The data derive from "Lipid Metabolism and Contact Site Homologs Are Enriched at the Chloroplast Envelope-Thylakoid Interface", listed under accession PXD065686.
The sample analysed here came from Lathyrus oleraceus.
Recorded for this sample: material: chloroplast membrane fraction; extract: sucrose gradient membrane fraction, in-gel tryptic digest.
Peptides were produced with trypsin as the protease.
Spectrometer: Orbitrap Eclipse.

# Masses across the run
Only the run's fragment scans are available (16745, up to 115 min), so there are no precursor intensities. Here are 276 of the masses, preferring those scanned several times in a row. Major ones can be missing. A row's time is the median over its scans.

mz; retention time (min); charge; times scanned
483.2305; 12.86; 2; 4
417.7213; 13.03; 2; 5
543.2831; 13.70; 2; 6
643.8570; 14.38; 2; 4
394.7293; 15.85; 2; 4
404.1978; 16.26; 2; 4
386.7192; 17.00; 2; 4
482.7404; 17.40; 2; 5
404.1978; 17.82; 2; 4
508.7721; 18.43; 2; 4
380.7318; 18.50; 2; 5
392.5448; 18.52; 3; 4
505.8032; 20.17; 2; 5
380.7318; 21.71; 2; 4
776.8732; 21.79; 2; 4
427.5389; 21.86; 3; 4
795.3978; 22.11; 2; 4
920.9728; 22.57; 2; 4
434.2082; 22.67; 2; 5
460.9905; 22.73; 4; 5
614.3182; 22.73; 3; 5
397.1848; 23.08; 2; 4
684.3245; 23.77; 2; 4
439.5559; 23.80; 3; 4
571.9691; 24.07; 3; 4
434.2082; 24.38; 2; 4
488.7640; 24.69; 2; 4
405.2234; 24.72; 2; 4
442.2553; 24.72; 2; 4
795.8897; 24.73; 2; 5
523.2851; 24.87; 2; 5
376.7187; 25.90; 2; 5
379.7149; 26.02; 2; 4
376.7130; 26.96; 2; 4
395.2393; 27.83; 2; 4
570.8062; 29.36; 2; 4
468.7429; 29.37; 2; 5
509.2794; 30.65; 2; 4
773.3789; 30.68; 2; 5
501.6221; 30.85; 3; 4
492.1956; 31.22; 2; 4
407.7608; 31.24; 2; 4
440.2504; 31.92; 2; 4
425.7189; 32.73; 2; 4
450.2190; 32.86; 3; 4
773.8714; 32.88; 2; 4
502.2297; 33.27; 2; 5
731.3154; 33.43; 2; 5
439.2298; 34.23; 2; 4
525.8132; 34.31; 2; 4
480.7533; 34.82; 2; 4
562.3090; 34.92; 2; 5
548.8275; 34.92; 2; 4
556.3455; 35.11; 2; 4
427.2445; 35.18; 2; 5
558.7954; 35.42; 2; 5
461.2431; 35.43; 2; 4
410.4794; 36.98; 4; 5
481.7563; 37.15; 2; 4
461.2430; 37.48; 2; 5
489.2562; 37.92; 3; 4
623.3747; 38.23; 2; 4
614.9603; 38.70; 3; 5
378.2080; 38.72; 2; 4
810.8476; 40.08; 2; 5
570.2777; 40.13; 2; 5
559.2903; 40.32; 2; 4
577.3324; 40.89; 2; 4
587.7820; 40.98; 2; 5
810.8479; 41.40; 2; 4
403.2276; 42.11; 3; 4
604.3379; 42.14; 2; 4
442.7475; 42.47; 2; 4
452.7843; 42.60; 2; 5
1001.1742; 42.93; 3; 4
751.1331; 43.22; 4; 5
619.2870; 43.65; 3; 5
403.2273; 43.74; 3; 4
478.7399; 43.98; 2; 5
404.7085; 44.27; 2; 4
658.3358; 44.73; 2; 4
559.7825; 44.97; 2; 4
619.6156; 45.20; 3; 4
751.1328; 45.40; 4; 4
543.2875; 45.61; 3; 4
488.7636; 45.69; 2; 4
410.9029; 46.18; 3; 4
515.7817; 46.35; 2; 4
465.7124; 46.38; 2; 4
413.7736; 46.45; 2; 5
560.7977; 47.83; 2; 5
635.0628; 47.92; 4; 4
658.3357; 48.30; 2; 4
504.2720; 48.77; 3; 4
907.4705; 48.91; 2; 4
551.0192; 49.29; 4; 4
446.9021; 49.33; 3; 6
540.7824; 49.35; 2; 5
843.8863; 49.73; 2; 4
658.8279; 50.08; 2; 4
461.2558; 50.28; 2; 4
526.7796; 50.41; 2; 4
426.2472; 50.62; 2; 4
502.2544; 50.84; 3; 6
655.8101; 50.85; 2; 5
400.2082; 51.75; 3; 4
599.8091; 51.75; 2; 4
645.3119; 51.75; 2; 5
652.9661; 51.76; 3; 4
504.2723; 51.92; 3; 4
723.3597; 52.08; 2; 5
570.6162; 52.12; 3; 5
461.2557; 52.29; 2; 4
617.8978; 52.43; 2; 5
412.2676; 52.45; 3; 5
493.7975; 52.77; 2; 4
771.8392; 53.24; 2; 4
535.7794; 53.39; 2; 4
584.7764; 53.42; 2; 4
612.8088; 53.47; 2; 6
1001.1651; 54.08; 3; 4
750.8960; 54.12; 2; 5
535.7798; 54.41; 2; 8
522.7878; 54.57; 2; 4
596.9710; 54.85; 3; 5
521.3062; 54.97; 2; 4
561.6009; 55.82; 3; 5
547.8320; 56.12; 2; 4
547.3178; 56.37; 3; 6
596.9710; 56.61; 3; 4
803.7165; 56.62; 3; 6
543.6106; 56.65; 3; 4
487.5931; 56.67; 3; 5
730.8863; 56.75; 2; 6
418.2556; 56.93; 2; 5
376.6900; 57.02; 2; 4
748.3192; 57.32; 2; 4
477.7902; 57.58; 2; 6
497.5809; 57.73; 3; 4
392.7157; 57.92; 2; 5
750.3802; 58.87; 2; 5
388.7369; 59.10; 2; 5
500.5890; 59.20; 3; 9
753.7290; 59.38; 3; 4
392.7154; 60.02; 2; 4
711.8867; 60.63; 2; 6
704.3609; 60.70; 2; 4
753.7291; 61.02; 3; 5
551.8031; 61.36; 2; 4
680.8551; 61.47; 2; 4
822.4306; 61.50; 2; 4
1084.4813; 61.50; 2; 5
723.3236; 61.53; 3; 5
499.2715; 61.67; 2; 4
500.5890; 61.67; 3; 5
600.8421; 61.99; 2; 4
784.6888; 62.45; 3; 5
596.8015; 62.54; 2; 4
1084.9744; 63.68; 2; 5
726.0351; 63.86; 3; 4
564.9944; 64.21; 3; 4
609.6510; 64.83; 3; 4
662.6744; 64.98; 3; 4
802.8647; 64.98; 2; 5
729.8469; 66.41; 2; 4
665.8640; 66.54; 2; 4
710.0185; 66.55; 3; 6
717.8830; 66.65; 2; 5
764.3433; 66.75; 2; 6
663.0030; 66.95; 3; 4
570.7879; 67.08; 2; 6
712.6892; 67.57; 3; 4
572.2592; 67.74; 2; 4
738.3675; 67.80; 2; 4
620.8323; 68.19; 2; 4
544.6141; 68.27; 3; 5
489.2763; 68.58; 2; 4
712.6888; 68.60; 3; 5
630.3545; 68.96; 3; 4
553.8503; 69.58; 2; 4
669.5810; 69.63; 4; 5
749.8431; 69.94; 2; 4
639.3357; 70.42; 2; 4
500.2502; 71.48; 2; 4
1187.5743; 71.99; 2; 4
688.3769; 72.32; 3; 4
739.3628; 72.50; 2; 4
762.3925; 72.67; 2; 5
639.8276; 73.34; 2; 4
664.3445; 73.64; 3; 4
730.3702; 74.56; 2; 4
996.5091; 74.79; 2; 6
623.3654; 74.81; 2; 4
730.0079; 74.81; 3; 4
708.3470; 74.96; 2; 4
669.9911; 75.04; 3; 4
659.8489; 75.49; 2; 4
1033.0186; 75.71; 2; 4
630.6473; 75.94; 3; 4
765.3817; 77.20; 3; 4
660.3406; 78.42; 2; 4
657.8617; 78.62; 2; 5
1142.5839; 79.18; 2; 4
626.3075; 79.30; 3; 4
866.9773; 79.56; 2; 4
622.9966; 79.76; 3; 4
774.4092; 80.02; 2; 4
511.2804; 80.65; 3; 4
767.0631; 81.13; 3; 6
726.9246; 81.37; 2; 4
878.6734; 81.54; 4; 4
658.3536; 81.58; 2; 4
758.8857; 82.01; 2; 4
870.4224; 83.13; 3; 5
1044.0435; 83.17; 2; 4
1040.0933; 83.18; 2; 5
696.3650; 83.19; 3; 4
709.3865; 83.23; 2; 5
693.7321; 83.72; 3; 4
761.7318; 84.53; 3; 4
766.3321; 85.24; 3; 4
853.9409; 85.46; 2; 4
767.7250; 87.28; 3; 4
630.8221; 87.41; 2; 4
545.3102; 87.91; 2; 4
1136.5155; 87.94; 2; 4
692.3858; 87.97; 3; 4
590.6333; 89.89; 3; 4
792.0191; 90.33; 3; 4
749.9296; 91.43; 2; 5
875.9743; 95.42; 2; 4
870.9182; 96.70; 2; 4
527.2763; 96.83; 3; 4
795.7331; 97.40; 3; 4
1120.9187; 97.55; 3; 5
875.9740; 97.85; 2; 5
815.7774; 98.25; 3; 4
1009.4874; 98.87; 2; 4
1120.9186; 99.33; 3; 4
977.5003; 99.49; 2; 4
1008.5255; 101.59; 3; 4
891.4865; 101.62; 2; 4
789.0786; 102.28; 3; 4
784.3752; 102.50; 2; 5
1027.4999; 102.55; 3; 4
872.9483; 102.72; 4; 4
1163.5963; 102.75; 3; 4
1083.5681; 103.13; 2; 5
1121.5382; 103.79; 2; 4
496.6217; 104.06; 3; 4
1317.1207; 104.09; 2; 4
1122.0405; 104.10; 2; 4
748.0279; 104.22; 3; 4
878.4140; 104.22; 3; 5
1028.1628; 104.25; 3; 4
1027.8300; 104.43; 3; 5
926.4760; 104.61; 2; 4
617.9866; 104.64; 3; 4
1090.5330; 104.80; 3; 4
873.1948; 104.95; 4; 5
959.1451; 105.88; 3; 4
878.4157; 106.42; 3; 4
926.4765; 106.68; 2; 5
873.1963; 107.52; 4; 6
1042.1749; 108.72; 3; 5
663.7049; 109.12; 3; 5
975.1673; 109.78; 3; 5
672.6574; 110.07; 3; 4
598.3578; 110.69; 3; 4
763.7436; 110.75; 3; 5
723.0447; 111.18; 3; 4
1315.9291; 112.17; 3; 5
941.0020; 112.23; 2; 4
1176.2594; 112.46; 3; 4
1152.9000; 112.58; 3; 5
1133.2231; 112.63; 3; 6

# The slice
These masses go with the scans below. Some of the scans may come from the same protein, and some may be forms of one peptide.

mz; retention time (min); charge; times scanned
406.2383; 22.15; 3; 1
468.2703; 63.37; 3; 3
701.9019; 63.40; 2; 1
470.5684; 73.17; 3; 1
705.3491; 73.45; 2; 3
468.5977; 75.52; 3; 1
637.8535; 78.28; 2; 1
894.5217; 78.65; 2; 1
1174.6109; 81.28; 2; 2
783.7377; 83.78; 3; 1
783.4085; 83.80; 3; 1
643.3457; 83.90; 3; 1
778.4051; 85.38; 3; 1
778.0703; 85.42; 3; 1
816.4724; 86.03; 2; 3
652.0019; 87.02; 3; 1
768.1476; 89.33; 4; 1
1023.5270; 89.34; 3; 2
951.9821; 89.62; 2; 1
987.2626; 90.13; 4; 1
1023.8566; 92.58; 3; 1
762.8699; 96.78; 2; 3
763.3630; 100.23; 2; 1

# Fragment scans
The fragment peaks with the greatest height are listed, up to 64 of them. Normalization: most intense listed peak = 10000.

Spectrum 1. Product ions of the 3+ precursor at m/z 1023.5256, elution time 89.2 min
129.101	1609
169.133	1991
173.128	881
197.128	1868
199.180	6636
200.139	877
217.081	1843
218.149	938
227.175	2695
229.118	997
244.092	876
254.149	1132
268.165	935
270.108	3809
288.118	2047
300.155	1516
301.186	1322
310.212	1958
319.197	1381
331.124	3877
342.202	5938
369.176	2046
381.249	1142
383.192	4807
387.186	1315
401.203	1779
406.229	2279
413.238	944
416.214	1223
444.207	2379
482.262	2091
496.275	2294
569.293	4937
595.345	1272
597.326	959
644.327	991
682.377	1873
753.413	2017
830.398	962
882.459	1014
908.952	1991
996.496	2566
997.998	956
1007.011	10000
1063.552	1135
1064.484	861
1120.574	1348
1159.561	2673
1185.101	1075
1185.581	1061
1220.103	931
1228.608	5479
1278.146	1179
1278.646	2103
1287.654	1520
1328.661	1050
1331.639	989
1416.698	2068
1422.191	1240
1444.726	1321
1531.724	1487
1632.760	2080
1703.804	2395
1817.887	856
Putative peptide: ILDATVSENLPVLATDEKYNEAIYSTAK
Confidence: near certain, 99%
Marked peaks: y2 = 218.149; y3 = 319.197; y4 = 406.229; y5 = 569.293; y6 = 682.377; y7 = 753.413; y8 = 882.459; y9 = 996.496; y10 = 1159.561; y11 = 1287.654; y11++ = 644.327; y12 = 1416.698; y13 = 1531.724; y14 = 1632.760; y15 = 1703.804; y16++ = 908.952; y18++ = 1007.011; y19++ = 1063.552; y20++ = 1120.574; y21++ = 1185.101; y22++ = 1228.608; y23++ = 1278.146; y24++ = 1328.661; b2 = 227.175; b3 = 342.202; b4 = 413.238; y1-H2O = 129.101; y2-H2O = 200.139; y3-H2O = 301.186; y18-H2O++ = 997.998; y22-NH3++ = 1220.103; b5-H2O = 496.275; b6-H2O = 595.345; b22-NH3++ = 1185.581; a2 = 199.180; internal PV-CO = 169.133; internal PV = 197.128; internal SE = 217.081; internal LD = 229.118; internal EN = 244.092; internal DAT-H2O = 270.108; internal DAT = 288.118; internal LDA = 300.155; internal LPV = 310.212; internal SEN = 331.124; internal PVLA = 381.249; internal DATV = 387.186; internal LDAT = 401.203; internal SENL = 444.207; internal PVLATD = 597.326; y23++ iso1 = 1278.646

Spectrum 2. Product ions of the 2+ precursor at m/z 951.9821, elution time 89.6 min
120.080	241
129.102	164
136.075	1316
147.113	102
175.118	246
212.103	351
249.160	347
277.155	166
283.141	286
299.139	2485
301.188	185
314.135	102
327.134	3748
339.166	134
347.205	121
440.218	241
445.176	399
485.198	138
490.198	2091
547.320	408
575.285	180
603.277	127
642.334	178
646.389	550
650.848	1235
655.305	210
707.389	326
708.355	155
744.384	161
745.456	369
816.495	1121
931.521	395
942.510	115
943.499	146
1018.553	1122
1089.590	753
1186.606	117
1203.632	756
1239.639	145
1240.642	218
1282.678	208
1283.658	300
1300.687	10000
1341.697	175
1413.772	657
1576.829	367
Putative peptide: YYYLPNASDAVVSLATR
Confidence: near certain, 99%
Marked peaks: y1 = 175.118; y3 = 347.205; y5 = 547.320; y6 = 646.389; y7 = 745.456; y8 = 816.495; y9 = 931.521; y10 = 1018.553; y11 = 1089.590; y12 = 1203.632; y13 = 1300.687; y13++ = 650.848; y14 = 1413.772; y14++ = 707.389; y15 = 1576.829; b2 = 327.134; b3 = 490.198; b4 = 603.277; y12-NH3 = 1186.606; y13-H2O = 1282.678; y13-NH3 = 1283.658; y13-NH3++ = 642.334; a2 = 299.139; a4 = 575.285; internal PN = 212.103; internal YL-CO = 249.160; internal YL = 277.155; internal PNA = 283.141; internal YYL = 440.218; internal PNASD = 485.198; Imm-Y = 136.075

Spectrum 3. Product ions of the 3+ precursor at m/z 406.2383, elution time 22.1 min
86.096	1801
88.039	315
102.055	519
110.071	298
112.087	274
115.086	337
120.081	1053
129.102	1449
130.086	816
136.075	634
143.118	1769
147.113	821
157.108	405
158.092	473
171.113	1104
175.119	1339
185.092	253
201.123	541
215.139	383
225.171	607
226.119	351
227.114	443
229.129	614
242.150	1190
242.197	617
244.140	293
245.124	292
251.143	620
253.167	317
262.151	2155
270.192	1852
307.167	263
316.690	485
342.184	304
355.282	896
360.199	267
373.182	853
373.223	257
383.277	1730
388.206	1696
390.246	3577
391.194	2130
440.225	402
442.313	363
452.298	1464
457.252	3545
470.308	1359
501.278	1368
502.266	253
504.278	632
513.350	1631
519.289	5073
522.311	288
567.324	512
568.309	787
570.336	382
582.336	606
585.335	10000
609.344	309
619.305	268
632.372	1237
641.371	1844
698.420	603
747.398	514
Putative peptide: RLLSDLESRK
Confidence: near certain, 99%
Marked peaks: y1 = 147.113; y3 = 390.246; y4 = 519.289; y5 = 632.372; y5++ = 316.690; y6 = 747.398; b2 = 270.192; b3 = 383.277; b4 = 470.308; b5 = 585.335; b6 = 698.420; y1-H2O = 129.102; y1-NH3 = 130.086; y3-NH3 = 373.223; y4-H2O = 501.278; y4-NH3 = 502.266; y4-H2O++ = 251.143; b2-NH3 = 253.167; b4-H2O = 452.298; b5-H2O = 567.324; b5-NH3 = 568.309; a2 = 242.197; a3 = 355.282; a4 = 442.313; internal LS = 201.123; internal SR = 244.140; internal ESR = 373.182; Imm-L/I = 86.096; Imm-D = 88.039; Imm-E = 102.055; Imm-R-NH3 = 112.087

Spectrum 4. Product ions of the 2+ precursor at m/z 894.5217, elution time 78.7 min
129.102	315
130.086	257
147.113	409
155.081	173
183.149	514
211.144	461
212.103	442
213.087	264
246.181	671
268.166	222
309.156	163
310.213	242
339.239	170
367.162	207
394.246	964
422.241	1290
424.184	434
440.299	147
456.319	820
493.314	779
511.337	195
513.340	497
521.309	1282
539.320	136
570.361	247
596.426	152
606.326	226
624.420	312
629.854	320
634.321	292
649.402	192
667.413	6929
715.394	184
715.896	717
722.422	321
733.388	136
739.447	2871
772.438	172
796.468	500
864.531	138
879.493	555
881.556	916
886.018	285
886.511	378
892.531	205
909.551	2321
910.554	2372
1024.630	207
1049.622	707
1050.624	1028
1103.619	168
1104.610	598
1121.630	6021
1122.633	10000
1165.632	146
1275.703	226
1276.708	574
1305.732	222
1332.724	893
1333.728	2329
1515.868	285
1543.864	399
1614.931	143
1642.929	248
Putative peptide: RLVAAIDGLPDPGGPLVK
Confidence: near certain, 99%
Marked peaks: y1 = 147.113; y2 = 246.181; y4 = 456.319; y5 = 513.340; y6 = 570.361; y7 = 667.413; y9 = 879.493; b4 = 440.299; b5 = 511.337; b6 = 624.420; b7 = 739.447; b8 = 796.468; b9 = 909.551; b11 = 1121.630; b13 = 1275.703; b14 = 1332.724; b15++ = 715.394; y1-H2O = 129.102; y1-NH3 = 130.086; b7-NH3 = 722.422; b9-NH3 = 892.531; b11-H2O = 1103.619; b11-NH3 = 1104.610; a6 = 596.426; a9 = 881.556; prec-NH3++ = 886.018; internal PG = 155.081; internal LP-CO = 183.149; internal LP = 211.144; internal PGG = 212.103; internal PD = 213.087; internal GLP = 268.166; internal PGGP = 309.156; internal PLV = 310.213; internal PDPG = 367.162; internal PGGPL = 422.241; internal PDPGG = 424.184; internal PGGPLV = 521.309; b9 iso1 = 910.554

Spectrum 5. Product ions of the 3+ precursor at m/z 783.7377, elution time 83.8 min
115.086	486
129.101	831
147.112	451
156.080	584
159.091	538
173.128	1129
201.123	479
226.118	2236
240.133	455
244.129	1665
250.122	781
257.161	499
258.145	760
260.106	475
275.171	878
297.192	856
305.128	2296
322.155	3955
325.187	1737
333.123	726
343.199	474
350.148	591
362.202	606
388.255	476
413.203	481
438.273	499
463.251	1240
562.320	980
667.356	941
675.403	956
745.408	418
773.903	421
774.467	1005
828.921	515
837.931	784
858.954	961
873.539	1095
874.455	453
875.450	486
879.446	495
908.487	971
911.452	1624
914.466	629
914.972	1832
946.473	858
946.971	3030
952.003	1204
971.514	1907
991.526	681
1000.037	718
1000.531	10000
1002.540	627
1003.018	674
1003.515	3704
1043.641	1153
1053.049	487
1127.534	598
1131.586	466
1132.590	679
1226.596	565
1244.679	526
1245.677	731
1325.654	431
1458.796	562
Putative peptide: WYPSVEEGN[Deamidated]DKGIVVLVTSQK
Confidence: very likely, 95%
Marked peaks: y1 = 147.112; y2 = 275.171; y3 = 362.202; y4 = 463.251; y5 = 562.320; y6 = 675.403; y7 = 774.467; y8 = 873.539; y10 = 1043.641; y14 = 1458.796; y16++ = 858.954; y17++ = 908.487; y18++ = 952.003; y19++ = 1000.531; y19+++ = 667.356; b2 = 350.148; y1-H2O = 129.101; y2-H2O = 257.161; y2-NH3 = 258.145; y19-H2O++ = 991.526; a2 = 322.155; internal VT-CO = 173.128; internal VT = 201.123; internal DK = 244.129; internal PSVE = 413.203; Imm-W = 159.091

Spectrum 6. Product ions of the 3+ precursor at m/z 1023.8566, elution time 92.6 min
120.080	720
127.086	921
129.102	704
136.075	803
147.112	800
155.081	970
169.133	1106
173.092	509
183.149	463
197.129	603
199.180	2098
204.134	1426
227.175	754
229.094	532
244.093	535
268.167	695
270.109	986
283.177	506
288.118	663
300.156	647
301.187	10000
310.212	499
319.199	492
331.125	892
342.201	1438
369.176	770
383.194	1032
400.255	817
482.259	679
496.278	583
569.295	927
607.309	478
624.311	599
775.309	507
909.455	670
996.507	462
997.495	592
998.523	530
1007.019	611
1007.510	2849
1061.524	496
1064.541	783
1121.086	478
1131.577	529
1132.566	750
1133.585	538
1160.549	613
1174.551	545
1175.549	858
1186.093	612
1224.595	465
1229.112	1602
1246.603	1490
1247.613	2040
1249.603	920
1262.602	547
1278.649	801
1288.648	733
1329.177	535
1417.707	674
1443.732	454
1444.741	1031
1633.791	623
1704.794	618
Compared with scan 1, this peptide measures about 0.99 Da heavier. Shared peaks include that scan's b2, b3, y3 and y5. Shifted by that mass: that scan's y9 to 997.495, y10 to 1160.549, y11 to 1288.648, y12 to 1417.707, y15 to 1704.794.
Putative peptide: ILDATVSENLPVLATDEKYN[Deamidated]EAIYSTAK
Confidence: very likely, 90%
Marked peaks: y1 = 147.112; y3 = 319.199; y5 = 569.295; y9 = 997.495; y10 = 1160.549; y11 = 1288.648; y12 = 1417.707; y14 = 1633.791; y15 = 1704.794; y16++ = 909.455; y18++ = 1007.510; y20++ = 1121.086; y22++ = 1229.112; y23++ = 1278.649; y24++ = 1329.177; b2 = 227.175; b3 = 342.201; y1-H2O = 129.102; y3-H2O = 301.187; y18-H2O++ = 998.523; b5-H2O = 496.278; b22-NH3++ = 1186.093; a2 = 199.180; internal AT-H2O = 155.081; internal PV-CO = 169.133; internal AT = 173.092; internal PV = 197.129; internal EN = 244.093; internal DAT-H2O = 270.109; internal DAT = 288.118; internal LDA = 300.156; internal LPV = 310.212; internal SEN = 331.125; Imm-Y = 136.075

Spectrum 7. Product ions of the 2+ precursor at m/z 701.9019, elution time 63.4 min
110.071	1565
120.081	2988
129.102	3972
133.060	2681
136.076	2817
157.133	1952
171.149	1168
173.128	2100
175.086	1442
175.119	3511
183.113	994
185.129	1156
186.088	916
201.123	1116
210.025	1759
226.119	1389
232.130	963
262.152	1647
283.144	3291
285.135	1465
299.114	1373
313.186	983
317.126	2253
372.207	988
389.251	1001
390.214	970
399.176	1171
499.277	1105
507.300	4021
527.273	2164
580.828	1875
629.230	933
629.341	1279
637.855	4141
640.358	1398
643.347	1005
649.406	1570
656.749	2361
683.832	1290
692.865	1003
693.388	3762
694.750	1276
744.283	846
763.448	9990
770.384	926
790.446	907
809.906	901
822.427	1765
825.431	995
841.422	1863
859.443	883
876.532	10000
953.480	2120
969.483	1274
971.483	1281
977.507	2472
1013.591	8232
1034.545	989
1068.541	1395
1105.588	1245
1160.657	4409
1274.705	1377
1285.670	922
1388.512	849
Putative peptide: KNFHINFITLR
Confidence: near certain, 99%
Marked peaks: y1 = 175.119; y3 = 389.251; y5 = 649.406; y6 = 763.448; y7 = 876.532; y8 = 1013.591; y8++ = 507.300; y9 = 1160.657; y9++ = 580.828; y10 = 1274.705; y10++ = 637.855; b3 = 390.214; b4 = 527.273; b5 = 640.358; y10-NH3++ = 629.341; b2-NH3 = 226.119; b3-H2O = 372.207; a4 = 499.277; prec-NH3++ = 693.388; internal FH = 285.135; internal NFH = 399.176; Imm-H = 110.071; Imm-F = 120.081

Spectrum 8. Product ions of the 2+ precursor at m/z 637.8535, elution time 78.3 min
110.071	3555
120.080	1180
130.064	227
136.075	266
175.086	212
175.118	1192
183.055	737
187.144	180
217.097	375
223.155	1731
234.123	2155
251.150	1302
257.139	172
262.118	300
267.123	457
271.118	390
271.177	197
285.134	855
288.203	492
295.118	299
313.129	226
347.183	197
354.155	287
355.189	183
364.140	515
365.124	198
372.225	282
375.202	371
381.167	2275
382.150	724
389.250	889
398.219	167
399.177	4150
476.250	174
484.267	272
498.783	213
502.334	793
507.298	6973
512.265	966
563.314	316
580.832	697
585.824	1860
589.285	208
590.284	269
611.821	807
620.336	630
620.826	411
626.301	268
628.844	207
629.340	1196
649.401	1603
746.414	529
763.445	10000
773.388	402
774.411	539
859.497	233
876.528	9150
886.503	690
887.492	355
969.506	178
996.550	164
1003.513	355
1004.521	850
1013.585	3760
Relative to scan 7, the neutral mass is about 128.10 Da lighter. Shared peaks include that scan's y1, y3, y5, y6, y7, y8, y8++ and y9++. Shifted by that mass: that scan's b3 to 262.118 (b2 here), b4 to 399.177 (b3 here), b5 to 512.265 (b4 here).
Putative peptide: NFHINFITLR
Confidence: near certain, 99%
Marked peaks: y1 = 175.118; y2 = 288.203; y3 = 389.250; y4 = 502.334; y5 = 649.401; y6 = 763.445; y7 = 876.528; y8 = 1013.585; y8++ = 507.298; y9++ = 580.832; b2 = 262.118; b3 = 399.177; b4 = 512.265; b5 = 626.301; y2-NH3 = 271.177; y3-NH3 = 372.225; y6-NH3 = 746.414; y7-NH3 = 859.497; y8-NH3++ = 498.783; b3-H2O = 381.167; b3-NH3 = 382.150; a2 = 234.123; a4 = 484.267; prec-H2O++ = 628.844; prec-NH3++ = 629.340; internal HI-CO = 223.155; internal HI = 251.150; internal FH-CO = 257.139; internal FH = 285.134; internal INF = 375.202; internal FHI = 398.219; internal NFIT = 476.250; Imm-H = 110.071; Imm-F = 120.080

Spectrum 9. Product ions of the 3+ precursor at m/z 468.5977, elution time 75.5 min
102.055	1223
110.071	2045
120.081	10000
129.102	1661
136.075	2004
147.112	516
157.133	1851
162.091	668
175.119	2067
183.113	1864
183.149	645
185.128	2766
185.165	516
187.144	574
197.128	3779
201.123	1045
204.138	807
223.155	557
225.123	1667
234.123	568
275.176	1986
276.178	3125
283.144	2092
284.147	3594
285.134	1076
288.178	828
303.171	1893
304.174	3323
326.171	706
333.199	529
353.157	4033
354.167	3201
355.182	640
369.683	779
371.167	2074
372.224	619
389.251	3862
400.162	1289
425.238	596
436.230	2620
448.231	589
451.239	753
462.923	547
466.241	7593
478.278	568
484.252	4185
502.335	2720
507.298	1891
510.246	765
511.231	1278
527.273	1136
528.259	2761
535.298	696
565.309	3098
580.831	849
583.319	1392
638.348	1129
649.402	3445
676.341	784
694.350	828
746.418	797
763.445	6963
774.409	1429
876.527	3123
Compared with scan 7, the neutral mass is about 0.98 Da heavier. Shared peaks include scan 7's y1, y3, y5, y6, y7, y8++ and y9++. Shifted by that mass, divided by the ion's charge: scan 7's b4 to 528.259, y10++ to 638.348.
Putative peptide: KN[Deamidated]FHINFITLR
Confidence: near certain, 99%
Marked peaks: y1 = 175.119; y3 = 389.251; y4 = 502.335; y5 = 649.402; y6 = 763.445; y7 = 876.527; y8++ = 507.298; y9++ = 580.831; y10++ = 638.348; b4 = 528.259; y3-NH3 = 372.224; y6-NH3 = 746.418; b4-H2O = 510.246; b4-NH3 = 511.231; b6-NH3++ = 369.683; prec-NH3+++ = 462.923; internal N[Deamidated]FH = 400.162; Imm-H = 110.071; Imm-F = 120.081

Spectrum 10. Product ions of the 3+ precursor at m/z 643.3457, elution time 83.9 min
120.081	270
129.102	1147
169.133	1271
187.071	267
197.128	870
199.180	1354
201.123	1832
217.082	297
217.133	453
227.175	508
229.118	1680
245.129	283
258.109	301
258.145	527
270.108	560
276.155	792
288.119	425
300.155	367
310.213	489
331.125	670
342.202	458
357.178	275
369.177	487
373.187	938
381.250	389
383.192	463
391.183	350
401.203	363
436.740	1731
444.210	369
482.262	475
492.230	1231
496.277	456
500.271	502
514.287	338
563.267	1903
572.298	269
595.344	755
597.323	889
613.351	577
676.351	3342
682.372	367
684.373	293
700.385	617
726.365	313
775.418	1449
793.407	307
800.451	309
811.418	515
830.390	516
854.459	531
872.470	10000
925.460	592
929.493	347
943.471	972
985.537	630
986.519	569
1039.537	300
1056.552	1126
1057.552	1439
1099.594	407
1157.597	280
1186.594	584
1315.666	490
Compared with scan 1, this peptide measures about 1140.54 Da lighter. Shared peaks include that scan's b2 and b3. Moved by the same mass, divided by the ion's charge: that scan's y12 to 276.155 (y2 here), y13 to 391.183 (y3 here), y14 to 492.230 (y4 here), y15 to 563.267 (y5 here), y18++ to 436.740 (y8++ here).
Putative peptide: ILDATVSENLPVLATDEK
Confidence: near certain, 99%
Marked peaks: y2 = 276.155; y3 = 391.183; y4 = 492.230; y5 = 563.267; y6 = 676.351; y7 = 775.418; y8 = 872.470; y8++ = 436.740; y10 = 1099.594; y12 = 1315.666; b2 = 227.175; b3 = 342.202; b5 = 514.287; b6 = 613.351; b7 = 700.385; b9 = 943.471; b10 = 1056.552; y1-H2O = 129.102; y2-H2O = 258.145; y8-H2O = 854.459; b5-H2O = 496.277; b6-H2O = 595.344; b7-H2O = 682.372; b8-H2O = 811.418; b9-H2O = 925.460; b10-NH3 = 1039.537; a2 = 199.180; internal PV-CO = 169.133; internal DA = 187.071; internal PV = 197.128; internal TV = 201.123; internal SE = 217.082; internal LD = 229.118; internal DAT-H2O = 270.108; internal DAT = 288.119; internal LDA = 300.155; internal LPV = 310.213; internal SEN = 331.125; internal ENL = 357.178; internal PVLA = 381.250; internal LDAT = 401.203; internal SENL = 444.210; internal PVLATD = 597.323; b10 iso1 = 1057.552

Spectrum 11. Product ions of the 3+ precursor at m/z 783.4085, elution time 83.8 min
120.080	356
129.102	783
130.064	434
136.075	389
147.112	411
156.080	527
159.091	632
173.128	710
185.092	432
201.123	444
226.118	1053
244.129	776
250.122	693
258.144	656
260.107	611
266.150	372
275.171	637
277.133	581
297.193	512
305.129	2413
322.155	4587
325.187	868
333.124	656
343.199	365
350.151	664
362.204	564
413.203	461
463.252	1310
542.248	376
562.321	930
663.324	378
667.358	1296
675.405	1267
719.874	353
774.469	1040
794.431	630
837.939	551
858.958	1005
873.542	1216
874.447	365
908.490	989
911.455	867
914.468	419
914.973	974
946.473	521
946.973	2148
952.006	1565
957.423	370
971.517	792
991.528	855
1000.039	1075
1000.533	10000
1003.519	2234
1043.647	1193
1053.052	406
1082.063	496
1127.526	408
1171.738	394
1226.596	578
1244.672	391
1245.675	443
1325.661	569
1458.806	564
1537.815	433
Relative to scan 5, this peptide measures about 0.99 Da lighter. The peaks in common include scan 5's y2, y3, y4, y5, y6, y7, y8 and y10. Moved by the same mass, divided by the ion's charge: scan 5's y19++ to 1000.039.
Putative peptide: WYPSVEEGNDKGIVVLVTSQK
Confidence: near certain, 99%
Marked peaks: y1 = 147.112; y2 = 275.171; y3 = 362.204; y4 = 463.252; y5 = 562.321; y6 = 675.405; y7 = 774.469; y8 = 873.542; y10 = 1043.647; y11 = 1171.738; y19++ = 1000.039; b2 = 350.151; y1-H2O = 129.102; y2-NH3 = 258.144; y19-NH3++ = 991.528; a2 = 322.155; internal PSVE = 413.203; internal PSVEE = 542.248; Imm-Y = 136.075; Imm-W = 159.091
Further peaks fit a co-eluting peptide: AATVLAM[Oxidation]QSDVLEKEVEEIQK, charge 3, m/z 783.07; its peaks: b3 = 244.129; b4 = 343.199; y7 = 874.447; y10 = 1244.672

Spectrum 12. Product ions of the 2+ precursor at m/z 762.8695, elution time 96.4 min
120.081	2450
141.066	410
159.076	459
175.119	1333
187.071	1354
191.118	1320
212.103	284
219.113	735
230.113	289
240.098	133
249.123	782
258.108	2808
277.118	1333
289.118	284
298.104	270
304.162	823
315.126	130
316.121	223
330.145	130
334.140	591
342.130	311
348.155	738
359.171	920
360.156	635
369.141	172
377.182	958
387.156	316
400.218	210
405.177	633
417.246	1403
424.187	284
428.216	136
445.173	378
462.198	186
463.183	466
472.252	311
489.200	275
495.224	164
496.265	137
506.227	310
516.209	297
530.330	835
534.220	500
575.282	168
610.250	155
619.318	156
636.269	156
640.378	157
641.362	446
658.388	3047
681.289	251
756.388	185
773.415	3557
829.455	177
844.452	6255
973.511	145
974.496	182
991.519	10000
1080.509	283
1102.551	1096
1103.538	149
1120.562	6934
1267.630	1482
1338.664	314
Putative peptide: ADAFEFADQILER
Confidence: near certain, 99%
Marked peaks: y1 = 175.119; y2 = 304.162; y3 = 417.246; y4 = 530.330; y5 = 658.388; y6 = 773.415; y7 = 844.452; y8 = 991.519; y8++ = 496.265; y9 = 1120.562; y10 = 1267.630; y11 = 1338.664; b2 = 187.071; b3 = 258.108; b4 = 405.177; b5 = 534.220; b6 = 681.289; y3-NH3 = 400.218; y5-H2O = 640.378; y5-NH3 = 641.362; y6-NH3 = 756.388; y8-H2O = 973.511; y8-NH3 = 974.496; y9-H2O = 1102.551; y9-NH3 = 1103.538; b3-H2O = 240.098; b5-H2O = 516.209; a2 = 159.076; a3 = 230.113; a4 = 377.182; a5 = 506.227; internal AF-CO = 191.118; internal AF = 219.113; internal FE-CO = 249.123; internal FE = 277.118; internal AFE-H2O = 330.145; internal DAF = 334.140; internal AFE = 348.155; internal FEF = 424.187; internal ADQI = 428.216; internal FADQ = 462.198; internal DAFE = 463.183; internal AFEF = 495.224; Imm-F = 120.081

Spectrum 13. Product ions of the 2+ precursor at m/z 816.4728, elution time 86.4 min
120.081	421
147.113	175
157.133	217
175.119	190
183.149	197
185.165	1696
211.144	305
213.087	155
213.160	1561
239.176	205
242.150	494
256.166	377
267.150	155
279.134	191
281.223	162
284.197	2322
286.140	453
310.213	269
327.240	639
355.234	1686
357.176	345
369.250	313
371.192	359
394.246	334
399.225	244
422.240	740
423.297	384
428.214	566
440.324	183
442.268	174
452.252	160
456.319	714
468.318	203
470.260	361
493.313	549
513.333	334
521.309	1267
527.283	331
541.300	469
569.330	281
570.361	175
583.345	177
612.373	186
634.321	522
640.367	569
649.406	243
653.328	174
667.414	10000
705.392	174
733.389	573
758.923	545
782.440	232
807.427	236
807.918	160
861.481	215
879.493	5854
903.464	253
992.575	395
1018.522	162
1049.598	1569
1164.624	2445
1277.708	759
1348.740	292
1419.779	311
Compared with scan 4, the neutral mass is about 156.10 Da lighter. Shared peaks include scan 4's y1, y4, y6, y7 and y9. Moved by the same mass: that scan's b4 to 284.197 (b3 here), b5 to 355.234 (b4 here), b6 to 468.318 (b5 here), b7 to 583.345 (b6 here), b8 to 640.367 (b7 here).
Putative peptide: LVAAIDGLPDPGGPLVK
Confidence: near certain, 99%
Marked peaks: y1 = 147.113; y4 = 456.319; y6 = 570.361; y7 = 667.414; y8 = 782.440; y9 = 879.493; y10 = 992.575; y11 = 1049.598; y12 = 1164.624; y13 = 1277.708; y14 = 1348.740; y15 = 1419.779; b2 = 213.160; b3 = 284.197; b4 = 355.234; b5 = 468.318; b6 = 583.345; b7 = 640.367; y9-H2O = 861.481; a2 = 185.165; a4 = 327.240; a5 = 440.324; a7 = 612.373; internal LP-CO = 183.149; internal LP = 211.144; internal PD = 213.087; internal VAA = 242.150; internal AAI = 256.166; internal IDG = 286.140; internal PLV = 310.213; internal AIDG = 357.176; internal AAID = 371.192; internal IDGL = 399.225; internal PGGPL = 422.240; internal PGGPLV = 521.309

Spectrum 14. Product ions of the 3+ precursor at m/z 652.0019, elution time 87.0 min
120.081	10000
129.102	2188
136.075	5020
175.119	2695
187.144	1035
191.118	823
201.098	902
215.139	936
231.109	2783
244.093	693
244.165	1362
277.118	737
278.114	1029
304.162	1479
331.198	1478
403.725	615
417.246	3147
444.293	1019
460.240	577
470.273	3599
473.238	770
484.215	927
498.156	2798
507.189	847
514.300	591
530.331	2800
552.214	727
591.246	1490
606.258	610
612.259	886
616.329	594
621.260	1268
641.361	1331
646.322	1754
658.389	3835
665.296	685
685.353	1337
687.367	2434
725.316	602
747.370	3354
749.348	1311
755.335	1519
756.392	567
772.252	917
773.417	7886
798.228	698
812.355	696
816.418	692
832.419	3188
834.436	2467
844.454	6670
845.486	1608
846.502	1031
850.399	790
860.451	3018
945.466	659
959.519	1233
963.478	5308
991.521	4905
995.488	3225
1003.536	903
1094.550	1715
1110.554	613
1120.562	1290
Relative to scan 12, the neutral mass is about 429.26 Da heavier. Shared peaks include that scan's y2, y3, y4, y5, y6, y7, y8 and y9. Shifted by that mass: that scan's b2 to 616.329 (b6 here), b3 to 687.367 (b7 here), b4 to 834.436 (b8 here), b5 to 963.478 (b9 here), b6 to 1110.554 (b10 here).
Putative peptide: LTSKADAFEFADQILER
Confidence: near certain, 99%
Marked peaks: y1 = 175.119; y2 = 304.162; y3 = 417.246; y4 = 530.331; y5 = 658.389; y6 = 773.417; y7 = 844.454; y8 = 991.521; y9 = 1120.562; b2 = 215.139; b6 = 616.329; b7 = 687.367; b8 = 834.436; b9 = 963.478; b10 = 1110.554; y5-NH3 = 641.361; y6-NH3 = 756.392; b8-H2O = 816.418; b9-H2O = 945.466; b9-H2O++ = 473.238; a2 = 187.144; prec-NH3+++ = 646.322; internal DQ = 244.093; internal FE = 277.118; Imm-F = 120.081

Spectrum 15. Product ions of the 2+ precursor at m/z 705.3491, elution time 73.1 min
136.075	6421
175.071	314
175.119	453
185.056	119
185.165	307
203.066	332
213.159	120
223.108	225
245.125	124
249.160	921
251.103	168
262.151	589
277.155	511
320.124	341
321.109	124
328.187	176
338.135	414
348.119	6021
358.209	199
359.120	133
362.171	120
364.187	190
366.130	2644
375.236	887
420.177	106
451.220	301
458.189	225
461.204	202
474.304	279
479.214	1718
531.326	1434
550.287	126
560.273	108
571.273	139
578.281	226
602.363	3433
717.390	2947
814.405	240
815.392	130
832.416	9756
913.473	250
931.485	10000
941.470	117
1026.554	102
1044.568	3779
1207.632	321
Putative peptide: DSYLVDDAGVLSR
Confidence: near certain, 99%
Marked peaks: y1 = 175.119; y2 = 262.151; y3 = 375.236; y4 = 474.304; y5 = 531.326; y6 = 602.363; y7 = 717.390; y8 = 832.416; y9 = 931.485; y10 = 1044.568; y11 = 1207.632; b2 = 203.066; b3 = 366.130; b4 = 479.214; b5 = 578.281; y2-NH3 = 245.125; y3-NH3 = 358.209; y8-H2O = 814.405; y8-NH3 = 815.392; y9-H2O = 913.473; y10-H2O = 1026.554; b2-H2O = 185.056; b3-H2O = 348.119; b4-H2O = 461.204; b5-H2O = 560.273; a2 = 175.071; a3 = 338.135; a4 = 451.220; a5 = 550.287; internal LV-CO = 185.165; internal LV = 213.159; internal SY-CO = 223.108; internal YL-CO = 249.160; internal SY = 251.103; internal YL = 277.155; internal LVD = 328.187; internal DDAG = 359.120; internal SYL = 364.187; Imm-Y = 136.075

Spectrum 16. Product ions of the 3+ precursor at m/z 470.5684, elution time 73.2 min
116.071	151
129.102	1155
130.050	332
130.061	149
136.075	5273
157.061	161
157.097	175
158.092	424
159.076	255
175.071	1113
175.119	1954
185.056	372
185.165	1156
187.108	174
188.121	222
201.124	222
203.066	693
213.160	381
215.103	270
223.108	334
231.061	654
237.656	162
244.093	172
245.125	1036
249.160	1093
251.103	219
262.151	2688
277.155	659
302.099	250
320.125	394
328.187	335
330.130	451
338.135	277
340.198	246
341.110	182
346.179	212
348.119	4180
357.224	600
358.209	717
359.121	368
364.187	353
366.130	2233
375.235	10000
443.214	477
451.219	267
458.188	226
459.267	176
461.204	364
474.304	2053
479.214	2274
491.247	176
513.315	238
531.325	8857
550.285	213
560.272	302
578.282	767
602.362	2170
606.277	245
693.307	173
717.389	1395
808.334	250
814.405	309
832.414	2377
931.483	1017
The same neutral mass as scan 15, at another charge and at about the same time. Recurring here: that scan's y2, y3, y4, y5, y6, y7, y8 and y9.
Putative peptide: DSYLVDDAGVLSR
Confidence: near certain, 99%
Marked peaks: y1 = 175.119; y2 = 262.151; y3 = 375.235; y3++ = 188.121; y4 = 474.304; y4++ = 237.656; y5 = 531.325; y6 = 602.362; y7 = 717.389; y8 = 832.414; y9 = 931.483; b2 = 203.066; b3 = 366.130; b4 = 479.214; b5 = 578.282; b6 = 693.307; b7 = 808.334; y1-NH3 = 158.092; y2-NH3 = 245.125; y3-H2O = 357.224; y3-NH3 = 358.209; y5-H2O = 513.315; y8-H2O = 814.405; b2-H2O = 185.056; b3-H2O = 348.119; b4-H2O = 461.204; b5-H2O = 560.272; a2 = 175.071; a3 = 338.135; a4 = 451.219; a5 = 550.285; internal GV-CO = 129.102; internal GV = 157.097; internal LV-CO = 185.165; internal VD-CO = 187.108; internal LS = 201.124; internal LV = 213.160; internal VD = 215.103; internal SY-CO = 223.108; internal DD = 231.061; internal DAG = 244.093; internal YL-CO = 249.160; internal SY = 251.103; internal YL = 277.155; internal DDA = 302.099; internal LVD = 328.187; internal VDD = 330.130; internal SYL-H2O = 346.179; internal DDAG = 359.121; internal SYL = 364.187; internal LVDD = 443.214; internal YLVD = 491.247; Imm-Y = 136.075

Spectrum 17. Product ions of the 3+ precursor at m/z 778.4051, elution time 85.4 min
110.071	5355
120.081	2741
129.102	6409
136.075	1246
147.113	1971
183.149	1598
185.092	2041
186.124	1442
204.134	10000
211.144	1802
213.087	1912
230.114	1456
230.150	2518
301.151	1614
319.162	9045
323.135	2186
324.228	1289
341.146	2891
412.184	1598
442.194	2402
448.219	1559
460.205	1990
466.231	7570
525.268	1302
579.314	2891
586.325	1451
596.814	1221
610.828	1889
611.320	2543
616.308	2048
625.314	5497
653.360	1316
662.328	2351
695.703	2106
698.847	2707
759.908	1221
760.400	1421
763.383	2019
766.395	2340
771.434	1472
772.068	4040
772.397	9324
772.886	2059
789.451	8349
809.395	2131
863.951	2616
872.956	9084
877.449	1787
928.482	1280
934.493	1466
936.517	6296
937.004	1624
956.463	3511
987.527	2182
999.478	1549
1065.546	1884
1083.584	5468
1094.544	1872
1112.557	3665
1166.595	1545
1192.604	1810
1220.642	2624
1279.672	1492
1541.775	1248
Putative peptide: ETQTKPEGQIHFFPIIFN[Deamidated]GK isolated at M+1
Confidence: very likely, 90%
Marked peaks: y1 = 147.113; y2 = 204.134; y3 = 319.162; y4 = 466.231; y5 = 579.314; y7 = 789.451; y8 = 936.517; y9 = 1083.584; y10 = 1220.642; y10++ = 610.828; y13++ = 759.908; y15++ = 872.956; y16++ = 937.004; y17++ = 987.527; b4 = 460.205; b9 = 999.478; b10 = 1112.557; b11++ = 625.314; b12++ = 698.847; b15++ = 877.449; y1-H2O = 129.102; y2-H2O = 186.124; y3-H2O = 301.151; y4-H2O = 448.219; y15-H2O++ = 863.951; y16-NH3++ = 928.482; b2-H2O = 213.087; b3-H2O = 341.146; b4-H2O = 442.194; b10-H2O = 1094.544; b11-H2O++ = 616.308; b13-H2O++ = 763.383; prec-H2O+++ = 772.068; prec-NH3+++ = 772.397; prec++ = 1166.595; internal PI-CO = 183.149; internal PI = 211.144; internal TQ = 230.114; internal TK = 230.150; internal PII = 324.228; internal PEGQ = 412.184; internal PEGQI = 525.268; internal PIIFN[Deamidated] = 586.325; internal PEGQIH = 662.328; Imm-H = 110.071; Imm-F = 120.081

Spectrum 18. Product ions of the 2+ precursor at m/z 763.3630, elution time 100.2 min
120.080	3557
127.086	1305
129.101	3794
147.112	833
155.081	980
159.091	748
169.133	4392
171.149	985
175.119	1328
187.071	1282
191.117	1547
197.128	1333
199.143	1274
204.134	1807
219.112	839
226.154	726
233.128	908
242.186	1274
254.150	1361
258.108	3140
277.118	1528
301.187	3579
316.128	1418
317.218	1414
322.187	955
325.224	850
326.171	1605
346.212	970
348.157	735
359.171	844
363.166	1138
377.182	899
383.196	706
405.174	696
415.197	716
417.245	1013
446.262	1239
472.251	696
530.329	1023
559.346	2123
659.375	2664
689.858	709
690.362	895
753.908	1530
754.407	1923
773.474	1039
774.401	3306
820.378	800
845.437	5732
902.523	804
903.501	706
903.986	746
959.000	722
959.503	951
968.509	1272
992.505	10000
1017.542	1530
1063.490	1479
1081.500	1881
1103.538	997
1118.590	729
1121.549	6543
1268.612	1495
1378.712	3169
Relative to scan 12, this peptide measures about 0.99 Da heavier. Shared peaks include scan 12's b2, b3, b4, y1, y3 and y4. Moved by the same mass: scan 12's y5 to 659.375, y6 to 774.401, y7 to 845.437, y8 to 992.505, y9 to 1121.549.
Putative peptide: ADAFEFADQ[Deamidated]ILER
Confidence: near certain, 99%
Marked peaks: y1 = 175.119; y3 = 417.245; y4 = 530.329; y5 = 659.375; y6 = 774.401; y7 = 845.437; y8 = 992.505; y9 = 1121.549; y10 = 1268.612; b2 = 187.071; b3 = 258.108; b4 = 405.174; y9-H2O = 1103.538; a4 = 377.182; internal AFE = 348.157; Imm-F = 120.080

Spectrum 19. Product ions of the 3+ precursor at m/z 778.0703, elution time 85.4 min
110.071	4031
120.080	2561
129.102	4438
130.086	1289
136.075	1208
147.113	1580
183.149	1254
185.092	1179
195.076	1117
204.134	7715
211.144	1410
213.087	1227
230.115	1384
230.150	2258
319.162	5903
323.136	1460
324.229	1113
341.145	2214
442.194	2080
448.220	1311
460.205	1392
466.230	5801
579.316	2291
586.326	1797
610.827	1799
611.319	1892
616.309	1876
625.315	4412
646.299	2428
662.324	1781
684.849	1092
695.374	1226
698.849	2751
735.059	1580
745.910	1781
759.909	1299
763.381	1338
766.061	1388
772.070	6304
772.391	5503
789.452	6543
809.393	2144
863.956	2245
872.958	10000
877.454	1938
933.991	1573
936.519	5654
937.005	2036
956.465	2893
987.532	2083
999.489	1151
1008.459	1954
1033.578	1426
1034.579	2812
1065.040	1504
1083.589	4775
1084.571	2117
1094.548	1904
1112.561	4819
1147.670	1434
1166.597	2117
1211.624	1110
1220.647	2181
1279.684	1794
Putative peptide: ETQTKPEGQIHFFPIIFN[Deamidated]GK
Confidence: near certain, 99%
Marked peaks: y1 = 147.113; y2 = 204.134; y3 = 319.162; y4 = 466.230; y5 = 579.316; y7 = 789.452; y8 = 936.519; y9 = 1083.589; y10 = 1220.647; y10++ = 610.827; y13++ = 759.909; y15++ = 872.958; y16++ = 937.005; y17++ = 987.532; y19+++ = 735.059; b4 = 460.205; b10 = 1112.561; b11++ = 625.315; b12++ = 698.849; b15++ = 877.454; b16++ = 933.991; b18++ = 1065.040; y1-H2O = 129.102; y1-NH3 = 130.086; y4-H2O = 448.220; y15-H2O++ = 863.956; b2-H2O = 213.087; b3-H2O = 341.145; b4-H2O = 442.194; b10-H2O = 1094.548; b11-H2O++ = 616.309; b13-H2O++ = 763.381; a10 = 1084.571; prec-H2O+++ = 772.070; prec++ = 1166.597; internal PI-CO = 183.149; internal PI = 211.144; internal TQ = 230.115; internal TK = 230.150; internal PII = 324.229; internal PIIFN[Deamidated] = 586.326; internal PEGQIH = 662.324; Imm-H = 110.071; Imm-F = 120.080

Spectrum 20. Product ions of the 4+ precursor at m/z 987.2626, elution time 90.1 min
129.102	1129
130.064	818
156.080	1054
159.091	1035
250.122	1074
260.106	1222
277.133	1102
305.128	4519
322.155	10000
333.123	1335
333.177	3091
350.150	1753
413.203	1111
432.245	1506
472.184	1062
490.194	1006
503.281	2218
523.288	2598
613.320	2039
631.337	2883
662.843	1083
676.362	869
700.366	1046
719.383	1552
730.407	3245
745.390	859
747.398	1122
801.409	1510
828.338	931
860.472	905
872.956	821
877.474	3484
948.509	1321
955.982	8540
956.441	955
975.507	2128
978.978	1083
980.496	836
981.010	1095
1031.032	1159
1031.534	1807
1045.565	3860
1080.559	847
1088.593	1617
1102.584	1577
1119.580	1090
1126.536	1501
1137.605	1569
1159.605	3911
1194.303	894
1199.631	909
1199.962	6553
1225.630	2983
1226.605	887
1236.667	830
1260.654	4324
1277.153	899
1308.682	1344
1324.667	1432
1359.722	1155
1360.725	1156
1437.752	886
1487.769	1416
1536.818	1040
Putative peptide: WYPSVEEGNDKGIVVLVTSQKEGAVTGGPAFVQAVGEK
Confidence: very likely, 90%
Marked peaks: y3 = 333.177; y4 = 432.245; y5 = 503.281; y6 = 631.337; y7 = 730.407; y8 = 877.474; y9 = 948.509; y10 = 1045.565; y10++ = 523.288; y11 = 1102.584; y12 = 1159.605; y13 = 1260.654; y14 = 1359.722; y16 = 1487.769; y18++ = 872.956; y20++ = 980.496; y21++ = 1031.032; y22++ = 1080.559; y36+++ = 1199.631; b2 = 350.150; y1-H2O = 129.102; y6-H2O = 613.320; a2 = 322.155; internal PSVE = 413.203; Imm-W = 159.091; y21++ iso1 = 1031.534; y14 iso1 = 1360.725

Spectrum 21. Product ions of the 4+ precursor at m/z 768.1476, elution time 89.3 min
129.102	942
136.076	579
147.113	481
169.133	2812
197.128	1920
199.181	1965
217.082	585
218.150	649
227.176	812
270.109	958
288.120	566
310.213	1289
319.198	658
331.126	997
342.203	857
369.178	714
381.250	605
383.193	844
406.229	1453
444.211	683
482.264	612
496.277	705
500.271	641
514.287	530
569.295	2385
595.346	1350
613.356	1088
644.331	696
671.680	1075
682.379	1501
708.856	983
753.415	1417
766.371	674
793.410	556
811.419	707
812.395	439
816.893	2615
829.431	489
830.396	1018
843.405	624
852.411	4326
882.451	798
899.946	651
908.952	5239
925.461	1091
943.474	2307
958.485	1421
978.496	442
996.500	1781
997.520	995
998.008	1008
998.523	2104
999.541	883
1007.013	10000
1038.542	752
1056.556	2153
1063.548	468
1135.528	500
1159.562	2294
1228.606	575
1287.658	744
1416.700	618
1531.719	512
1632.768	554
Putative peptide: ILDATVSENLPVLATDEKYNEAIYSTAK isolated at M+1
Confidence: near certain, 99%
Marked peaks: y1 = 147.113; y2 = 218.150; y3 = 319.198; y4 = 406.229; y5 = 569.295; y6 = 682.379; y7 = 753.415; y8 = 882.451; y9 = 996.500; y10 = 1159.562; y11 = 1287.658; y11++ = 644.331; y12 = 1416.700; y12++ = 708.856; y13 = 1531.719; y13++ = 766.371; y14 = 1632.768; y14++ = 816.893; y15++ = 852.411; y16++ = 908.952; y17++ = 958.485; y18++ = 1007.013; y18+++ = 671.680; y19++ = 1063.548; y22++ = 1228.606; b2 = 227.176; b3 = 342.203; b5 = 514.287; b6 = 613.356; b8 = 829.431; b9 = 943.474; b10 = 1056.556; y1-H2O = 129.102; y9-H2O = 978.496; y15-H2O++ = 843.405; y16-H2O++ = 899.946; y18-H2O++ = 998.008; b5-H2O = 496.277; b6-H2O = 595.346; b8-H2O = 811.419; b9-H2O = 925.461; b10-H2O = 1038.542; a2 = 199.181; internal PV-CO = 169.133; internal PV = 197.128; internal SE = 217.082; internal DAT-H2O = 270.109; internal DAT = 288.120; internal LPV = 310.213; internal SEN = 331.126; internal PVLA = 381.250; internal SENL = 444.211; Imm-Y = 136.076

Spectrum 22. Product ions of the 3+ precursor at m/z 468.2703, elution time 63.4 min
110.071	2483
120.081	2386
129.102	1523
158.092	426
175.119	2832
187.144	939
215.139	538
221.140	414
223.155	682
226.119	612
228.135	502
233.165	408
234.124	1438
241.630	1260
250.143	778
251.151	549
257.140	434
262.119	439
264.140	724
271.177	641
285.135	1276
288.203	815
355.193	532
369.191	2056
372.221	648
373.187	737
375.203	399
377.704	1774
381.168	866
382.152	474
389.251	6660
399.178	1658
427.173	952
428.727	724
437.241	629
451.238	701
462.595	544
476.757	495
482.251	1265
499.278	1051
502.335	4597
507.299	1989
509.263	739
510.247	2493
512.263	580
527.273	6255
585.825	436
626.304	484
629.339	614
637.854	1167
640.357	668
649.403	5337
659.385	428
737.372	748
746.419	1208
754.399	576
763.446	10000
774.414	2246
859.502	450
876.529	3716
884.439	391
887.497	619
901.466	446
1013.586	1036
Same neutral mass as scan 7, in a different charge state and at about the same time. Recurring here: scan 7's y1, y3, y5, y6, y7, y8, y8++ and y10++.
Putative peptide: KNFHINFITLR
Confidence: near certain, 99%
Marked peaks: y1 = 175.119; y2 = 288.203; y3 = 389.251; y4 = 502.335; y5 = 649.403; y6 = 763.446; y7 = 876.529; y8 = 1013.586; y8++ = 507.299; y10++ = 637.854; b4 = 527.273; b4++ = 264.140; b5 = 640.357; b6 = 754.399; b6++ = 377.704; b7 = 901.466; b7++ = 451.238; y1-NH3 = 158.092; y2-NH3 = 271.177; y3-NH3 = 372.221; y6-NH3 = 746.419; y7-NH3 = 859.502; y10-NH3++ = 629.339; b2-NH3 = 226.119; b3-NH3 = 373.187; b4-H2O = 509.263; b4-NH3 = 510.247; b6-NH3 = 737.372; b6-NH3++ = 369.191; b7-NH3 = 884.439; a4 = 499.278; prec-NH3+++ = 462.595; internal IT-CO = 187.144; internal IT = 215.139; internal HI-CO = 223.155; internal IN = 228.135; internal NF-CO = 234.124; internal HI = 251.151; internal FH-CO = 257.140; internal NF = 262.119; internal FH = 285.135; internal INF = 375.203; internal NFH = 399.178; internal NFHI = 512.263; Imm-H = 110.071; Imm-F = 120.081

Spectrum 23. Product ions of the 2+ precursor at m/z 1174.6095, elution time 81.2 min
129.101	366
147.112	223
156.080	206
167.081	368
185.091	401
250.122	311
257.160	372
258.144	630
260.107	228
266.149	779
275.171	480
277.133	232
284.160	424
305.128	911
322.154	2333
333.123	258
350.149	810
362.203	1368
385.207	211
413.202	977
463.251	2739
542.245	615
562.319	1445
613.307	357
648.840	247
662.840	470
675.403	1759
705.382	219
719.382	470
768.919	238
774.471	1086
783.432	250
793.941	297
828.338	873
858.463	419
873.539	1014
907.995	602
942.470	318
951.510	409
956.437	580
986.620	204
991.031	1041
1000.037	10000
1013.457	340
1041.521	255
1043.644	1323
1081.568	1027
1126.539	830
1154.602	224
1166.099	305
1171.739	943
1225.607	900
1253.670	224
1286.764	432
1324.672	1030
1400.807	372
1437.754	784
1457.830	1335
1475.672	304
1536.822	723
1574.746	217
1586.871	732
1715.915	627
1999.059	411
Same neutral mass as scan 11, in a different charge state, but 3 min earlier. Shared peaks include that scan's y4, y5, y6, y7, y8, y10, y11 and y19++.
Putative peptide: WYPSVEEGNDKGIVVLVTSQK
Confidence: near certain, 99%
Marked peaks: y1 = 147.112; y2 = 275.171; y3 = 362.203; y4 = 463.251; y5 = 562.319; y6 = 675.403; y7 = 774.471; y8 = 873.539; y9 = 986.620; y10 = 1043.644; y11 = 1171.739; y12 = 1286.764; y13 = 1400.807; y14 = 1457.830; y15 = 1586.871; y15++ = 793.941; y16 = 1715.915; y16++ = 858.463; y17++ = 907.995; y18++ = 951.510; y19 = 1999.059; y19++ = 1000.037; y20++ = 1081.568; b2 = 350.149; b13 = 1475.672; b14 = 1574.746; y1-H2O = 129.101; y2-H2O = 257.160; y2-NH3 = 258.144; y19-H2O++ = 991.031; a2 = 322.154; prec-NH3++ = 1166.099; internal PS-H2O = 167.081; internal PS = 185.091; internal PSV-H2O = 266.149; internal PSV = 284.160; internal PSVE = 413.202; internal PSVEE = 542.245

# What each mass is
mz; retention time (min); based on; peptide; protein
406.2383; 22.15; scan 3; RLLSDLESRK; TPM domain-containing protein (A0A9D4WBK9)
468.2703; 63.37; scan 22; KNFHINFITLR; TPM domain-containing protein (A0A9D4WBK9)
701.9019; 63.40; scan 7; KNFHINFITLR; TPM domain-containing protein (A0A9D4WBK9)
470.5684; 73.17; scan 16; DSYLVDDAGVLSR; TPM domain-containing protein (A0A9D4WBK9)
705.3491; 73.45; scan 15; DSYLVDDAGVLSR; TPM domain-containing protein (A0A9D4WBK9)
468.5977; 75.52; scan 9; KN[Deamidated]FHINFITLR; TPM domain-containing protein (A0A9D4WBK9)
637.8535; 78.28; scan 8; NFHINFITLR; TPM domain-containing protein (A0A9D4WBK9)
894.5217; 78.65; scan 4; RLVAAIDGLPDPGGPLVK; TPM domain-containing protein (A0A9D4WBK9)
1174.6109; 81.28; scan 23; WYPSVEEGNDKGIVVLVTSQK; TPM domain-containing protein (A0A9D4WBK9)
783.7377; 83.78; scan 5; WYPSVEEGN[Deamidated]DKGIVVLVTSQK; TPM domain-containing protein (A0A9D4WBK9)
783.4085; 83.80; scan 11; WYPSVEEGNDKGIVVLVTSQK; TPM domain-containing protein (A0A9D4WBK9)
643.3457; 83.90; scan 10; ILDATVSENLPVLATDEK; TPM domain-containing protein (A0A9D4WBK9)
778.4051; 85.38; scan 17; ETQTKPEGQIHFFPIIFN[Deamidated]GK isolated at M+1; DUF3119 family protein (A0A9D4X9G4)
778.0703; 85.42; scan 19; ETQTKPEGQIHFFPIIFN[Deamidated]GK; DUF3119 family protein (A0A9D4X9G4)
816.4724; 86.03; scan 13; LVAAIDGLPDPGGPLVK; TPM domain-containing protein (A0A9D4WBK9)
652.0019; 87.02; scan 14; LTSKADAFEFADQILER; TPM domain-containing protein (A0A9D4WBK9)
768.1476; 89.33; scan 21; ILDATVSENLPVLATDEKYNEAIYSTAK isolated at M+1; TPM domain-containing protein (A0A9D4WBK9)
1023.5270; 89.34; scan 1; ILDATVSENLPVLATDEKYNEAIYSTAK; TPM domain-containing protein (A0A9D4WBK9)
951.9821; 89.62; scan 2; YYYLPNASDAVVSLATR; CHLD
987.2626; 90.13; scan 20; WYPSVEEGNDKGIVVLVTSQKEGAVTGGPAFVQAVGEK; TPM domain-containing protein (A0A9D4WBK9)
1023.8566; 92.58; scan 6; ILDATVSENLPVLATDEKYN[Deamidated]EAIYSTAK; TPM domain-containing protein (A0A9D4WBK9)
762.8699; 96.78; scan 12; ADAFEFADQILER; TPM domain-containing protein (A0A9D4WBK9)
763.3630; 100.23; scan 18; ADAFEFADQ[Deamidated]ILER; TPM domain-containing protein (A0A9D4WBK9)

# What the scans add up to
- Scans 1, 3, 4, 5, 6, 7, 8, 9, 10, 11, 12, 13, 14, 15, 16, 18, 20, 21, 22 and 23: 12 peptides of TPM domain-containing protein (KIW84_064017, A0A9D4WBK9). These scans cover residues 101-113, 121-140 and 142-242 of its 289 residues.